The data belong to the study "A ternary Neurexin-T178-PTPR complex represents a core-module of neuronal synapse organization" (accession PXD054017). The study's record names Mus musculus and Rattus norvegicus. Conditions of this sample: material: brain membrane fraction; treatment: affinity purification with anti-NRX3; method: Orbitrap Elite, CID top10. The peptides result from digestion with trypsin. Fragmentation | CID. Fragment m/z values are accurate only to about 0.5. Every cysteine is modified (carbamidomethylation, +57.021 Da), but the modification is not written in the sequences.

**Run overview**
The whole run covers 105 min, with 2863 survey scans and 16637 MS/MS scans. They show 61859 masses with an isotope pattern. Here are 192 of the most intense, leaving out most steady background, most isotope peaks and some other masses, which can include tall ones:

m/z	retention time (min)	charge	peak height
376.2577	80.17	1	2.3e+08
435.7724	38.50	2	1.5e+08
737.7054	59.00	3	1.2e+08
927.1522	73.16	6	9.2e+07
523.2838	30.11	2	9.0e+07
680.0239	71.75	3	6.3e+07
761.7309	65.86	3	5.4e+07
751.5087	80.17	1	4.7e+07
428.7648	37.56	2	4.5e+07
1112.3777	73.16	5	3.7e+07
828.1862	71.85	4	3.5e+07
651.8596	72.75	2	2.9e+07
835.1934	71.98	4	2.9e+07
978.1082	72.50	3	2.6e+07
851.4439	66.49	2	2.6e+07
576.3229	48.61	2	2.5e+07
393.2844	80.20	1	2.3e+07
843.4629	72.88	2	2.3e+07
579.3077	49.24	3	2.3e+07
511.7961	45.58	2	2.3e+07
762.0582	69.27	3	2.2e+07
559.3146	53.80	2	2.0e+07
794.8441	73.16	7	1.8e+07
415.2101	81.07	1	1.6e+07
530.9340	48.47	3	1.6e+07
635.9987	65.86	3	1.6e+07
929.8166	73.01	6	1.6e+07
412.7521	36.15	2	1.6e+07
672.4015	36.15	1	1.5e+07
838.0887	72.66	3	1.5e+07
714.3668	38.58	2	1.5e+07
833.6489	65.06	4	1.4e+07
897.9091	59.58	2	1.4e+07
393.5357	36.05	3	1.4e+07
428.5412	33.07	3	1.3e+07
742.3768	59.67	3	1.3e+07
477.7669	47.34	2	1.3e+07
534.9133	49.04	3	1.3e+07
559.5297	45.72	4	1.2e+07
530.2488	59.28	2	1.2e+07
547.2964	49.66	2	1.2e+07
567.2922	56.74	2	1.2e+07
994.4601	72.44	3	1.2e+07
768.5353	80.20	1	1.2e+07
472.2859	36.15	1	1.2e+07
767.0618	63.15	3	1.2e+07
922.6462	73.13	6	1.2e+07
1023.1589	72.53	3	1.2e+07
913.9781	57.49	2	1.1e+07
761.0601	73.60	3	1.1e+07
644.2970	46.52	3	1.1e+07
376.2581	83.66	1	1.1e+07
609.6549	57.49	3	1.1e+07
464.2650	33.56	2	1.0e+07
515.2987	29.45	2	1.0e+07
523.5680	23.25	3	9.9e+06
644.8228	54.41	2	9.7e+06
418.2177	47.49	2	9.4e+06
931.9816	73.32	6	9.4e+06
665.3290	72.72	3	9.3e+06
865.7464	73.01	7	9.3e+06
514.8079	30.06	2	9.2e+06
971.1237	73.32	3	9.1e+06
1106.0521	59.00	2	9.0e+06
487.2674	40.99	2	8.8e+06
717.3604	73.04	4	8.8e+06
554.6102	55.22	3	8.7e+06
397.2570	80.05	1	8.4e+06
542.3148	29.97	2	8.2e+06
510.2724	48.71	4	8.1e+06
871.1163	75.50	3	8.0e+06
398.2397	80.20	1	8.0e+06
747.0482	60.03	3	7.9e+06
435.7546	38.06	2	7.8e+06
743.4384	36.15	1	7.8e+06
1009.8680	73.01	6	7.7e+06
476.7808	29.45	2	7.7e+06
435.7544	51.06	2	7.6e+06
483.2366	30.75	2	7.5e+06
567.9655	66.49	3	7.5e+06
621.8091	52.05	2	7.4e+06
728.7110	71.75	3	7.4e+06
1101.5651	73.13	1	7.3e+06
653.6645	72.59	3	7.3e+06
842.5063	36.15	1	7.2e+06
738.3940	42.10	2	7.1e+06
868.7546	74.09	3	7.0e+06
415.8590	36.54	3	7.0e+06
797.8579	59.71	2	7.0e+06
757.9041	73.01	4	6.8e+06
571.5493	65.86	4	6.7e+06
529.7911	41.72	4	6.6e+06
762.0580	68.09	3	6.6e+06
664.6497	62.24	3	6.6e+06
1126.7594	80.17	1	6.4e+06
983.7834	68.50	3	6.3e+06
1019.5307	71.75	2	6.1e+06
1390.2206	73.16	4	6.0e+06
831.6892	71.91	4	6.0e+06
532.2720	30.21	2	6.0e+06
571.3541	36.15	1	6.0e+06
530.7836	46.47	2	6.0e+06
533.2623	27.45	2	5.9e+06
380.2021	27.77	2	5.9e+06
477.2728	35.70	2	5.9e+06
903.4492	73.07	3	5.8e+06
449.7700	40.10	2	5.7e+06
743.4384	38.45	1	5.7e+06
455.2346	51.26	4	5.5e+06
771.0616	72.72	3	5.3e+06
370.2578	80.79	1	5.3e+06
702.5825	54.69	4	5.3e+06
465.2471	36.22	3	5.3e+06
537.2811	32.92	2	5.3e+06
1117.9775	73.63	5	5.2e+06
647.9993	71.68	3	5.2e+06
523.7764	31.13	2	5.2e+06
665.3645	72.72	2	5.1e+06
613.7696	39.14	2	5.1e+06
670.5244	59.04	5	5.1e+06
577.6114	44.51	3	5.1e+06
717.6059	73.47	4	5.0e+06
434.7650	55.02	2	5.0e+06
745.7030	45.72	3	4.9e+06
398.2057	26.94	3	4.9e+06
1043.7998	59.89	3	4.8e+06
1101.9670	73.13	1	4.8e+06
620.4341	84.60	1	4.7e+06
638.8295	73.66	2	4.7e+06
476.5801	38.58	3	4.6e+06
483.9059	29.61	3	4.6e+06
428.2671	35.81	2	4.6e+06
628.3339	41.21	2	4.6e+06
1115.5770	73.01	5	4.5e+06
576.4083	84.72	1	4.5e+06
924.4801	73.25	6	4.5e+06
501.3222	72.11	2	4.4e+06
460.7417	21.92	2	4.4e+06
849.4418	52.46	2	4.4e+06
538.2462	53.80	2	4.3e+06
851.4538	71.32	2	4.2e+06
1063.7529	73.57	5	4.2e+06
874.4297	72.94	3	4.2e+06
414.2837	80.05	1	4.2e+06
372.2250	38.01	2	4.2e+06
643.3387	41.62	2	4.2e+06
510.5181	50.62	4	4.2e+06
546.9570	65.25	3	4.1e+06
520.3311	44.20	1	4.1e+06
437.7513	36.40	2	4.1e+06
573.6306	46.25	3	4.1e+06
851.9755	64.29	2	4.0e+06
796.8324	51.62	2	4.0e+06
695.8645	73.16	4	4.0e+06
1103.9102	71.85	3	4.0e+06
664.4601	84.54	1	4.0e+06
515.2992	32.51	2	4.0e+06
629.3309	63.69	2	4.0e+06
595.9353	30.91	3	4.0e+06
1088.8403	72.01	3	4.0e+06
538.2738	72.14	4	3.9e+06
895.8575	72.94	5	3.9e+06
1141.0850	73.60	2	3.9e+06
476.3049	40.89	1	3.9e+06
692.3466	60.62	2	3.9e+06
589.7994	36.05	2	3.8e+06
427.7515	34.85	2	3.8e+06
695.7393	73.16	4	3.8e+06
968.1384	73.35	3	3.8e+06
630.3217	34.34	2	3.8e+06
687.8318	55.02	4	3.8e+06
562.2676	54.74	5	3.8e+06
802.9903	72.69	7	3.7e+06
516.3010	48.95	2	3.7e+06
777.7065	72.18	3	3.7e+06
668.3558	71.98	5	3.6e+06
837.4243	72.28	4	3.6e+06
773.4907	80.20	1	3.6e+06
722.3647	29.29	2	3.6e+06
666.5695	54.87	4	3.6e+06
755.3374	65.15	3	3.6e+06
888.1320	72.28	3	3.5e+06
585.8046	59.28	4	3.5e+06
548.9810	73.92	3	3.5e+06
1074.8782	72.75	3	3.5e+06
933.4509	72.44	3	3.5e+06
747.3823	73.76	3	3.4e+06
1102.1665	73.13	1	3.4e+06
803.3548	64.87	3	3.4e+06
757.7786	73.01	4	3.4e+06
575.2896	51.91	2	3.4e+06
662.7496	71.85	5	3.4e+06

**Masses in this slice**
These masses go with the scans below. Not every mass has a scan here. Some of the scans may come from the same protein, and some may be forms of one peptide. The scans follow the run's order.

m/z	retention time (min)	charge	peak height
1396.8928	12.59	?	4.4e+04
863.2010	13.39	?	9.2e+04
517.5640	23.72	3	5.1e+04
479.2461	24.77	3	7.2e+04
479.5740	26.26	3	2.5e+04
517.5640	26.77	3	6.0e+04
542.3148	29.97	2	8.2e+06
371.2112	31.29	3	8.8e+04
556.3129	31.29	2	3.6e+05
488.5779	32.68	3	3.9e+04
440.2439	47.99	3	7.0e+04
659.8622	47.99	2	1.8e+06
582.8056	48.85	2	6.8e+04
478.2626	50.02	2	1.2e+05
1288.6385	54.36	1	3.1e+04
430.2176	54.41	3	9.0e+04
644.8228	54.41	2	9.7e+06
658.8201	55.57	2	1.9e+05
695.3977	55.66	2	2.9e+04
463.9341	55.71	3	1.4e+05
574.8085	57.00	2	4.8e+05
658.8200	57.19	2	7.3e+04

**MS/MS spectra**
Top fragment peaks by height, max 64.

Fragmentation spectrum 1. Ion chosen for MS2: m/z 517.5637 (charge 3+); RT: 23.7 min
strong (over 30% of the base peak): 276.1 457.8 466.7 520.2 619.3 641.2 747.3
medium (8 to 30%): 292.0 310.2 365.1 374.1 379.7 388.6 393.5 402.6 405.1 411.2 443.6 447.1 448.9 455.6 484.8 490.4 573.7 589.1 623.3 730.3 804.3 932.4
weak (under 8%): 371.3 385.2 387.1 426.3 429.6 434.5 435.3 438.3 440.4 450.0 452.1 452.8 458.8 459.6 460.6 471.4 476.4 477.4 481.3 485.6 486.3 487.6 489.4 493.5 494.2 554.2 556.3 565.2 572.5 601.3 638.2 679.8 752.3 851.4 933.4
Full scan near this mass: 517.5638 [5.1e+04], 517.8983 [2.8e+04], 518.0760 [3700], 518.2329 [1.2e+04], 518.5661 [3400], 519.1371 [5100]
Rank 1: NRDE[-18.0106]GSYQVDETR (very weak) or NRD[-18.0106]EGSYQVDETR (very weak) or NRDEGS[-18.0106]YQVDETR (very weak)
Same sequence; the site is what is uncertain.
Protein: Neurexin-3 (Nrxn3, Q6P9K9)
Identified fragments, assuming the first:
ion	m/z
y2	276.1
y5++	310.2
y6++	374.1
y3-H2O	387.1
b7++	402.6
y3	405.1
y7++	455.6
b8-H2O++	457.8
b8++	466.7
y8-H2O++	490.4
y4	520.2
b5	554.2
b10++	573.7
y5-H2O	601.3
y5	619.3
b6-H2O	623.3
b11++	638.2
b6	641.2
y6-NH3	730.3
y6	747.3
b7	804.3
b8	932.4
b8 M+1	933.4

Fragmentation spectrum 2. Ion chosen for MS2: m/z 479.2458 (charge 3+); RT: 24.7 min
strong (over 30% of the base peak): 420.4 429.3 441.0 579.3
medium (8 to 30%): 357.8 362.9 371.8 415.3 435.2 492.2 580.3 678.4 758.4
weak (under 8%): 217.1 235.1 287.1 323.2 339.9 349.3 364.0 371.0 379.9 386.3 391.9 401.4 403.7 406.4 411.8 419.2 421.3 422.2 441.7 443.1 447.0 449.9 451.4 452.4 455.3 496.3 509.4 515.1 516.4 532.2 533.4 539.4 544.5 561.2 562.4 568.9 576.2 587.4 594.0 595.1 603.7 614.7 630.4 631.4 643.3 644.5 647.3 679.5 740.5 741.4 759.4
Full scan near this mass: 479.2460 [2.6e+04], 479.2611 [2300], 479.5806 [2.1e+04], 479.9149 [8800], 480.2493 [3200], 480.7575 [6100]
Rank 1: DFRPNKVSETSR (very strong)
Protein: Neurexin-3 (Nrxn3, Q6P9K9)
Identified fragments:
ion	m/z
b3	419.2
b7-H2O++	420.4
b7++	429.3
y11-H2O+++ or y11-NH3+++	435.2
y11+++	441.0
y4	492.2
y5-H2O	561.2
y5	579.3
y5 M+1	580.3
b5	630.4
y6	678.4
y6 M+1	679.5
b6	758.4
b6 M+1	759.4

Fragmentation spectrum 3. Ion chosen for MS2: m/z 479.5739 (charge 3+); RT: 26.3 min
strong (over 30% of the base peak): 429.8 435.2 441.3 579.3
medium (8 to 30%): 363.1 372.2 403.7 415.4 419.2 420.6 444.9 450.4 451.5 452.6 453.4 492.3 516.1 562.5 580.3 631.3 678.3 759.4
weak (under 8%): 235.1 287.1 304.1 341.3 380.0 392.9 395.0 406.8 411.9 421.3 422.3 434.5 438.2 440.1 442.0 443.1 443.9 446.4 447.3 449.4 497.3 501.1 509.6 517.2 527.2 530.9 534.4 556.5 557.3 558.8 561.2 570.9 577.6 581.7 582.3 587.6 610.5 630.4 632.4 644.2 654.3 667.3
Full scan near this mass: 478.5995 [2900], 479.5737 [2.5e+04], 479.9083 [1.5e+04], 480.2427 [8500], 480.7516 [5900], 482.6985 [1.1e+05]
Against scan 2, this peptide measures about 0.98 Da heavier. The peaks in common include that scan's b3, b7++, y4, y5, y6 and y11+++.
Rank 1: DFRPN[+0.9840]KVSETSR (strong)
Protein: Neurexin-3 (Nrxn3, Q6P9K9)
Identified fragments:
ion	m/z
a2	235.1
y3	363.1
y7++	403.7
b3	419.2
b7++	429.8
y11+++	441.3
y4	492.3
b4	516.1
b4 M+1	517.2
y5-H2O	561.2
y5	579.3
y5 M+1	580.3
b5	631.3
b5 M+1	632.4
y6	678.3
b6	759.4

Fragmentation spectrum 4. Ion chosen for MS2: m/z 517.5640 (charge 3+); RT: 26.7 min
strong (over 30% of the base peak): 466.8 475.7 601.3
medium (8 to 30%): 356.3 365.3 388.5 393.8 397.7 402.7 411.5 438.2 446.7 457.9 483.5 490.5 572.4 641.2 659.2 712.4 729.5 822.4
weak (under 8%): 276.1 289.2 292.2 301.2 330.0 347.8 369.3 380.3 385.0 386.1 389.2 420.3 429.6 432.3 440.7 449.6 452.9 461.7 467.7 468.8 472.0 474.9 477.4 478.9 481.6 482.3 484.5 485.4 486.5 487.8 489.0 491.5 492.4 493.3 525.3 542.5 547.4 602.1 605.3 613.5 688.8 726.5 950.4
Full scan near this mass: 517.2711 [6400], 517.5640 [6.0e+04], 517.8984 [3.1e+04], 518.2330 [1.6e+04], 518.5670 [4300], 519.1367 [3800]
Rank 1: NRDEGSYQVDE[-18.0106]TR (weak) or NRDEGSYQVD[-18.0106]ETR (weak)
Same sequence; the site is what is uncertain.
Protein: Neurexin-3 (Nrxn3, Q6P9K9)
Identified fragments, assuming the first:
ion	m/z
y2	276.1
y6-H2O++	356.3
y6++	365.3
b3	386.1
b7-H2O++	402.7
b7++	411.5
y7++	446.7
b8-H2O++	466.8
b8++	475.7
y8++	490.5
b5	572.4
y5	601.3
y5 M+1	602.1
y11++ or b6-H2O	641.2
b6	659.2
y6-NH3	712.4
y6	729.5
b7	822.4
b8	950.4

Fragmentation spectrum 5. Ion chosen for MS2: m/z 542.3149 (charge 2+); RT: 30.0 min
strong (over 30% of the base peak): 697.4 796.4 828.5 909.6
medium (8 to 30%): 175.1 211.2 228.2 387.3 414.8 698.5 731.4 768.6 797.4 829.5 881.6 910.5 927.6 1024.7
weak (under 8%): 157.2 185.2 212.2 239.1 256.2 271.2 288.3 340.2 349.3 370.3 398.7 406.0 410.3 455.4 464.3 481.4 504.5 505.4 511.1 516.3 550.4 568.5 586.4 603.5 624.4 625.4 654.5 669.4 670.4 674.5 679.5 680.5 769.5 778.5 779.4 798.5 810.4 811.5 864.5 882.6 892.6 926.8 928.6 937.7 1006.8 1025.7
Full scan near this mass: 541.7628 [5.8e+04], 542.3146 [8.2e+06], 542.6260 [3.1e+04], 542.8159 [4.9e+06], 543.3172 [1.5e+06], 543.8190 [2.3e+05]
Rank 1: RVPGASEVIR (very strong)
Protein: Neurexin-3 (Nrxn3, Q6P9K9)
Identified fragments:
ion	m/z
y1	175.1
a2	228.2
b2-NH3	239.1
b2	256.2
y2-NH3	271.2
y2	288.3
y3-NH3	370.3
y3	387.3
b4	410.3
y8++	414.8
b5	481.4
y4	516.3
b6-H2O	550.4
b6	568.5
y5	603.5
a7	669.4
y6	674.5
b7	697.4
b7 M+1	698.5
y7	731.4
a8	768.6
b8-H2O	778.5
b8-NH3	779.4
b8	796.4
b8 M+1	797.4
y8-H2O	810.4
y8-NH3	811.5
y8	828.5
y8 M+1	829.5
a9	881.6
b9	909.6
y9	927.6
y9 M+1	928.6

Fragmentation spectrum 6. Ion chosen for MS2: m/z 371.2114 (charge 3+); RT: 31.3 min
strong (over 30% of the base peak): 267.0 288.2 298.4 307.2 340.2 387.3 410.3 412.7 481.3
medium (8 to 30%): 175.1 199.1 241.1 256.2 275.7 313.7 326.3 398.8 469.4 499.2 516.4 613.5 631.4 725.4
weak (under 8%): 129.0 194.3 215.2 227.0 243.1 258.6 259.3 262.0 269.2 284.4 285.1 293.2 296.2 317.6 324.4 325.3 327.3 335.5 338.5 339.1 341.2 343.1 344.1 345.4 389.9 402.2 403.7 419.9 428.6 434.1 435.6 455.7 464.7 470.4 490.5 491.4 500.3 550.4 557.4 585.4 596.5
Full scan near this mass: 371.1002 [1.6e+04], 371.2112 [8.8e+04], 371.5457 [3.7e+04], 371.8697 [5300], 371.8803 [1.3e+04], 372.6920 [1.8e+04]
Relative to scan 5, the neutral mass is about 28.00 Da heavier. Shared peaks include scan 5's b2, b4, b5, y1, y2, y3 and y4. Shifted by that mass: that scan's b6 to 596.5, b7 to 725.4, y5 to 631.4.
Rank 1: RVPGAS[+27.9949]EVIR (strong)
Protein: Neurexin-3 (Nrxn3, Q6P9K9)
Identified fragments:
ion	m/z
y1	175.1
b5++	241.1
b2	256.2
y2	288.2
y3	387.3
b4	410.3
b8++	412.7
b9++ or y9-H2O++	469.4
b5	481.3
y4	516.4
b6	596.5
y5	631.4
b7	725.4

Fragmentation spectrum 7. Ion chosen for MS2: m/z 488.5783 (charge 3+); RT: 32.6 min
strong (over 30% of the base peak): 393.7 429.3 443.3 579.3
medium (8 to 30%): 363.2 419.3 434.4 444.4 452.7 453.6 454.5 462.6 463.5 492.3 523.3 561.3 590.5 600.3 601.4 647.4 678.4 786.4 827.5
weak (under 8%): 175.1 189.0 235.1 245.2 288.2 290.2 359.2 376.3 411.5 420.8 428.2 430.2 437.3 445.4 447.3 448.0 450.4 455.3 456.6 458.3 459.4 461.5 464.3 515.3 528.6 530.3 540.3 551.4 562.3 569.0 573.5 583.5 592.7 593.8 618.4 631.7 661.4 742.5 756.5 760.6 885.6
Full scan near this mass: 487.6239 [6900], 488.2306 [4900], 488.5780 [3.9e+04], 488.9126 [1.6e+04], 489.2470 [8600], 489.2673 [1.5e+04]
Against scan 2, the neutral mass is about 28.00 Da heavier. Shared peaks include that scan's b3, y4, y5 and y6. Moved by the same mass, divided by the ion's charge: scan 2's b6 to 786.4, b7++ to 443.3.
Rank 1: DFRPNK[+27.9949]VSETSR (weak) or [+27.9949]-DFRPNKVSETSR (very weak)
Same sequence; the site is what is uncertain.
Protein: Neurexin-3 (Nrxn3, Q6P9K9)
Identified fragments, assuming the first:
ion	m/z
y1	175.1
y3	363.2
b6++	393.7
b3	419.3
b7-H2O++	434.4
b7++	443.3
y4	492.3
y9++	523.3
b9++	551.4
y5-H2O	561.3
y5	579.3
y10++	601.4
y6	678.4
b6	786.4
b7	885.6

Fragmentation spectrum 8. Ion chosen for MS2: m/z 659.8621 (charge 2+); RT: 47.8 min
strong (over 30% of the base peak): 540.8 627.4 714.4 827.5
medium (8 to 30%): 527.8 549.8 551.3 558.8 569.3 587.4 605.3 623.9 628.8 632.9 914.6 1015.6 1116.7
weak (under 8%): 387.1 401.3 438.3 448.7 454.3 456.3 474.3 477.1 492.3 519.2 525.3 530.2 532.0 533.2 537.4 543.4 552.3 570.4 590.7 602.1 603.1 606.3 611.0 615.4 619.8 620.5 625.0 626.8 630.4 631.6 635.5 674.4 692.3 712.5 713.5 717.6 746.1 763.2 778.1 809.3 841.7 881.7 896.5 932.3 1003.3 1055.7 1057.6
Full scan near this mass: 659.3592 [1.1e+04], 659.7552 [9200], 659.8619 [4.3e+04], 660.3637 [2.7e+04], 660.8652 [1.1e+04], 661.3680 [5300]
Rank 1: TTTTSLSPELIR (very strong)
Protein: Neurexin-3 (Nrxn3, Q6P9K9)
Identified fragments:
ion	m/z
b4-H2O	387.1
y3	401.3
b5-H2O	474.3
b5	492.3
y10-H2O++	549.8
y10++	558.8
b6-H2O	587.4
b6	605.3
y5	627.4
b7-H2O	674.4
b7	692.3
y6	714.4
y7	827.5
y8-H2O	896.5
y8	914.6
y9	1015.6
y10	1116.7

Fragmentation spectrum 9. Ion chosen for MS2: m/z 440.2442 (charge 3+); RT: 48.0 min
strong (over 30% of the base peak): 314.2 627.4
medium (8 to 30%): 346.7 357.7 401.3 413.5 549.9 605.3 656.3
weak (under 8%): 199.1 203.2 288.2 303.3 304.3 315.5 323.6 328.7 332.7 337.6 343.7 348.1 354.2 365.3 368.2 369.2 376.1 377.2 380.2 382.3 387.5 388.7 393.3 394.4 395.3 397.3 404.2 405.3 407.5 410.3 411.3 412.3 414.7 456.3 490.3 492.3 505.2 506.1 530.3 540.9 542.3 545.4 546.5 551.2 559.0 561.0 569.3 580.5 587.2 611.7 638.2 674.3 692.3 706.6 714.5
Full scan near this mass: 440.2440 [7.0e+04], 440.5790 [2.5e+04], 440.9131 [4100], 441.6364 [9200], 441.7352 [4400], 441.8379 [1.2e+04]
Same neutral mass as scan 8, at another charge and at about the same time. The peaks in common include scan 8's b5, b6, b7, y3, y5 and y6.
Rank 1: TTTTSLSPELIR (very strong)
Protein: Neurexin-3 (Nrxn3, Q6P9K9)
Identified fragments:
ion	m/z
b2	203.2
y2	288.2
y5++	314.2
b7++	346.7
y6++	357.7
y3	401.3
b5	492.3
y4	530.3
y10-H2O++	549.9
b6	605.3
y5	627.4
b7	692.3
y6	714.5

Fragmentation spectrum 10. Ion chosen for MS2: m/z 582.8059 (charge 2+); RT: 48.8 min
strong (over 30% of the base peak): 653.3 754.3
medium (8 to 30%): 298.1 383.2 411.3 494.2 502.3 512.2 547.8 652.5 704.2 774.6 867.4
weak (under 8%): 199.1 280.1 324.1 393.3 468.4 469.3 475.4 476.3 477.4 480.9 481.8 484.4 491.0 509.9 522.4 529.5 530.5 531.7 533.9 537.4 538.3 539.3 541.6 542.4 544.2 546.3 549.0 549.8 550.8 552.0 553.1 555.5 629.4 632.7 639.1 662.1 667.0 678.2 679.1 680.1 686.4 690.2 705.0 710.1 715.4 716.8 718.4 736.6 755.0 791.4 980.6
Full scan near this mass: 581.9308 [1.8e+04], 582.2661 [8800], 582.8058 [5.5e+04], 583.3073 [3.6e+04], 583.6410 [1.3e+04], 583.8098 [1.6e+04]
Rank 1: SPLITSPM[+15.9949]FR (very strong)
Protein: Neurexin-3 (Nrxn3, Q6P9K9)
Identified fragments:
ion	m/z
b3-H2O	280.1
b3	298.1
a4	383.2
b4-H2O	393.3
b4	411.3
y3	469.3
b5-H2O	494.2
b5	512.2
y9++	539.3
y5	653.3
y6	754.3
y7	867.4
y8	980.6

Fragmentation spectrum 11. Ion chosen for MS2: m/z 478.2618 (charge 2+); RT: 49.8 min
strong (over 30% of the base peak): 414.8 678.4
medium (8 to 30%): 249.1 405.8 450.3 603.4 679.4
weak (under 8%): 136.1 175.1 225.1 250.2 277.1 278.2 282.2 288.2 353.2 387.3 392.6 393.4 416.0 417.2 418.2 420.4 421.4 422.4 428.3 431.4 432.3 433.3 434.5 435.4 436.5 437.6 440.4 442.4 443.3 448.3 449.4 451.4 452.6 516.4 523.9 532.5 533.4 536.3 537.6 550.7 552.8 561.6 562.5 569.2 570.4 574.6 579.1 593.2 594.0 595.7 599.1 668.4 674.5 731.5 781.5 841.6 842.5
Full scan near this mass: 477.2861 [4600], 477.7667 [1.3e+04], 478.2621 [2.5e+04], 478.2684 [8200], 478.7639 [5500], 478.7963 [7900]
Against scan 6, this peptide measures about 156.10 Da lighter. Recurring here: scan 6's y1, y2, y3 and y4. Shifted by that mass: scan 6's b6 to 440.4 (b5 here).
Rank 1: [+27.9949]-VPGASEVIR (strong)
Protein: Neurexin-3 (Nrxn3, Q6P9K9)
Identified fragments:
ion	m/z
y1	175.1
b3	282.2
y2	288.2
b4	353.2
y3	387.3
y8-H2O++	405.8
y8++	414.8
b5	440.4
y4	516.4
y5	603.4
b7	668.4
y6	674.5
y7	731.5
b8	781.5

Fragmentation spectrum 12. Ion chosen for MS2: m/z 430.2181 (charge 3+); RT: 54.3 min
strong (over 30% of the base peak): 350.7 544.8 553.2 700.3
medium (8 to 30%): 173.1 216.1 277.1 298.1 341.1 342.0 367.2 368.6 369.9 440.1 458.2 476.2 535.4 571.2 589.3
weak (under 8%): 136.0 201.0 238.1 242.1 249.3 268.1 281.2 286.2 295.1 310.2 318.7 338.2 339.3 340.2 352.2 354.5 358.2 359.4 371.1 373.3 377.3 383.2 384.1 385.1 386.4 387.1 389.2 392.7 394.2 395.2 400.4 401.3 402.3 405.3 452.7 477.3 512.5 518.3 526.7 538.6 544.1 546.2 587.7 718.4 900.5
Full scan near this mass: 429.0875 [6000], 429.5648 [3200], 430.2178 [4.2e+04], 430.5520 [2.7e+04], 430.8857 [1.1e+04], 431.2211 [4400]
Rank 1: SLSTSIFEGGYK (very strong)
Protein: Neurexin-3 (Nrxn3, Q6P9K9)
Identified fragments:
ion	m/z
imm(Y)	136.0
a2	173.1
b2	201.0
y5++	277.1
b6++	295.1
y2	310.2
y6++	350.7
y3	367.2
b7++	368.6
b4	389.2
b5-H2O	458.2
b5	476.2
b5 M+1	477.3
y10++	544.8
y5	553.2
b6-H2O	571.2
b6	589.3
y6	700.3
b7-H2O	718.4
y8	900.5

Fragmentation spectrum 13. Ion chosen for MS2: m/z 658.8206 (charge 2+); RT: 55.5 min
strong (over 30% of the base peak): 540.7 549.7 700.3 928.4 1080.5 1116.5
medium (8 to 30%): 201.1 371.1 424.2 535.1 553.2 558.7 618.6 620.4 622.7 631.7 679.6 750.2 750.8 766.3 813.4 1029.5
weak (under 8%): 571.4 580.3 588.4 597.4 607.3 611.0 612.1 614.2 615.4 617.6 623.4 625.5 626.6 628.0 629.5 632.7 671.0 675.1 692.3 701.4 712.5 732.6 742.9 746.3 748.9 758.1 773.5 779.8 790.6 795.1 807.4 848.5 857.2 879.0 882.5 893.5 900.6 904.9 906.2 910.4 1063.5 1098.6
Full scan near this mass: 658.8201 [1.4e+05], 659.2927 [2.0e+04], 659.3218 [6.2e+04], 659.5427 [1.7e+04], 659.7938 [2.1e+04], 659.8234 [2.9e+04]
Relative to scan 12, this peptide measures about 27.99 Da heavier. Shared peaks include scan 12's b2, y5 and y6. Moved by the same mass, divided by the ion's charge: scan 12's y8 to 928.4, y10++ to 558.7.
Rank 1: SLSTS[+27.9949]IFEGGYK (strong)
Protein: Neurexin-3 (Nrxn3, Q6P9K9)
Identified fragments:
ion	m/z
b2	201.1
b4-H2O	371.1
y4	424.2
y10-H2O++	549.7
y5	553.2
y10++	558.7
y6	700.3
y6 M+1	701.4
b7-H2O	746.3
y7	813.4
b8	893.5
y8-H2O	910.4
y8	928.4
y9	1029.5
y10-H2O	1098.6
y10	1116.5

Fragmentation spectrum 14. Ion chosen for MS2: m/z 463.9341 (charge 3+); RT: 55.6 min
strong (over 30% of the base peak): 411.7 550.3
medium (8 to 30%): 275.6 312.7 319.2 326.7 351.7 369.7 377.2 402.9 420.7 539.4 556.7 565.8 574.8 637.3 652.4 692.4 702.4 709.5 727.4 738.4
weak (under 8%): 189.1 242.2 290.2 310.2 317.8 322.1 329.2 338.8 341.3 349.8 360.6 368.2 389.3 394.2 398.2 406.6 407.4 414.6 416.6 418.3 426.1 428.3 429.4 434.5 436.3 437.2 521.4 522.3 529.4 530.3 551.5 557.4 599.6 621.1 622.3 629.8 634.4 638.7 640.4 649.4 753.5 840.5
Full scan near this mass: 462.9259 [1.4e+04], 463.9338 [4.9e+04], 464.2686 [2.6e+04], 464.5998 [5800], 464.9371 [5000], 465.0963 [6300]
Rank 1: LKSPLITSPMFR (very strong)
Protein: Neurexin-3 (Nrxn3, Q6P9K9)
Identified fragments:
ion	m/z
b2	242.2
y4++	275.6
y5++	319.2
b6++	326.7
b3	329.2
y6++	369.7
b7++	377.2
b8-H2O++	411.7
b8++	420.7
y3-NH3	436.3
b5	539.4
y4	550.3
y4 M+1	551.5
y10-H2O++	565.8
y10++	574.8
b6-H2O	634.4
y5	637.3
b6	652.4
y6	738.4
b7	753.5
b8	840.5

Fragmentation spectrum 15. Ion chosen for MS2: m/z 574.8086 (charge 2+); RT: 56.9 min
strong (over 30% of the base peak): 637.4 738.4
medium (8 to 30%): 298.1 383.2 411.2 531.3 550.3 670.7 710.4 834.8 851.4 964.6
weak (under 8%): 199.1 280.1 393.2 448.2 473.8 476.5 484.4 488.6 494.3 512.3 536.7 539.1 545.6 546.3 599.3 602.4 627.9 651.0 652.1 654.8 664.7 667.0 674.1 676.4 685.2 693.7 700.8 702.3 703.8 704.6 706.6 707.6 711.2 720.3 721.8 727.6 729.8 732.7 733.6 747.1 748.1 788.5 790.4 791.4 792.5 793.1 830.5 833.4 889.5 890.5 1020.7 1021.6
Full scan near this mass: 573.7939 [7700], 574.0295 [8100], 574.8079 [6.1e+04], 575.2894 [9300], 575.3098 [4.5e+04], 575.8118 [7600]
Compared with scan 10, the neutral mass is about 15.99 Da lighter. The peaks in common include that scan's b3, b4 and b5. Shifted by that mass, divided by the ion's charge: scan 10's y5 to 637.4, y6 to 738.4, y7 to 851.4, y8 to 964.6, y9++ to 531.3.
Rank 1: SPLITSPMFR (very strong)
Protein: Neurexin-3 (Nrxn3, Q6P9K9)
Identified fragments:
ion	m/z
b3-H2O	280.1
b3	298.1
a4	383.2
b4-H2O	393.2
b4	411.2
b5-H2O	494.3
b5	512.3
y9++	531.3
y4	550.3
b6	599.3
y5	637.4
y6-H2O	720.3
y6	738.4
y7-H2O	833.4
y7	851.4
y8	964.6

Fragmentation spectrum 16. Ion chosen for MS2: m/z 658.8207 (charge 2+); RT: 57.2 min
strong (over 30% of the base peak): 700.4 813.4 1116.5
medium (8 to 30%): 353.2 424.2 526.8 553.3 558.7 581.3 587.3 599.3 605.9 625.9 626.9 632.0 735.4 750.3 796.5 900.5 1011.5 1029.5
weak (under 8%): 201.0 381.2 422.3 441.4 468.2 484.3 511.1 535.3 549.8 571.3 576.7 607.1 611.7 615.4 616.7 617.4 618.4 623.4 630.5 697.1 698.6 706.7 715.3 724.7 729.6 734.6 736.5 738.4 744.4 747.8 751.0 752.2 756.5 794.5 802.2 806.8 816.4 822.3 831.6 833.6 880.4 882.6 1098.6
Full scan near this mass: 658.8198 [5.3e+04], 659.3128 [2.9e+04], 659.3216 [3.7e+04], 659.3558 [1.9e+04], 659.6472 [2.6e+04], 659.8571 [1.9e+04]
The same precursor as scan 13, but 2 min later. A modification may sit on another residue here, which would move the fragments between the two sites. The peaks in common include that scan's b2, y4, y5, y6, y7, y9, y10 and y10++.
Rank 1: SLST[+27.9949]SIFEGGYK (moderate) or SLS[+27.9949]TSIFEGGYK (very weak)
Same sequence; the site is what is uncertain.
Protein: Neurexin-3 (Nrxn3, Q6P9K9)
Identified fragments, assuming the first:
ion	m/z
b2	201.0
y4	424.2
y5-H2O	535.3
y5	553.3
y10++	558.7
b6-H2O	599.3
y11++	615.4
b6	617.4
y6	700.4
y7-NH3	796.5
y7	813.4
y8	900.5
y9-H2O	1011.5
y9	1029.5
y10-H2O	1098.6
y10	1116.5

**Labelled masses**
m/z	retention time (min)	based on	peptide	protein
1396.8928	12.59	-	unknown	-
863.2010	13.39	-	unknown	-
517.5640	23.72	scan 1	NRDE[-18.0106]GSYQVDETR (site uncertain)	Nrxn3
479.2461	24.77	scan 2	DFRPNKVSETSR	Nrxn3
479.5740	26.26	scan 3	DFRPN[+0.9840]KVSETSR	Nrxn3
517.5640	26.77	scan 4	NRDEGSYQVDE[-18.0106]TR (site uncertain)	Nrxn3
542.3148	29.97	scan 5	RVPGASEVIR	Nrxn3
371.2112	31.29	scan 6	RVPGAS[+27.9949]EVIR	Nrxn3
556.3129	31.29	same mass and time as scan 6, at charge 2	RVPGAS[+27.9949]EVIR	Nrxn3
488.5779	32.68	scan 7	DFRPNK[+27.9949]VSETSR (site uncertain)	Nrxn3
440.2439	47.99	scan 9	TTTTSLSPELIR	Nrxn3
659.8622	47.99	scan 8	TTTTSLSPELIR	Nrxn3
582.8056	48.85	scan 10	SPLITSPM[+15.9949]FR	Nrxn3
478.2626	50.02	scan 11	[+27.9949]-VPGASEVIR	Nrxn3
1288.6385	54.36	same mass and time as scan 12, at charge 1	SLSTSIFEGGYK	Nrxn3
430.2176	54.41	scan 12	SLSTSIFEGGYK	Nrxn3
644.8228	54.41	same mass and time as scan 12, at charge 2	SLSTSIFEGGYK	Nrxn3
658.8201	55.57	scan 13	SLSTS[+27.9949]IFEGGYK	Nrxn3
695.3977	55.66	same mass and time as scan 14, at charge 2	LKSPLITSPMFR	Nrxn3
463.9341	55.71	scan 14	LKSPLITSPMFR	Nrxn3
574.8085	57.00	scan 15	SPLITSPMFR	Nrxn3
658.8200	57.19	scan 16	SLST[+27.9949]SIFEGGYK (site uncertain)	Nrxn3

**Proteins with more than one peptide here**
- Scans 1, 2, 3, 4, 5, 6, 7, 8, 9, 10, 11, 12, 13, 14, 15 and 16: 8 peptides of Neurexin-3 (Nrxn3, Q6P9K9). These scans cover residues 1367-1378, 1388-1411, 1456-1467, 1481-1490 and 1522-1534 of its 1571 residues.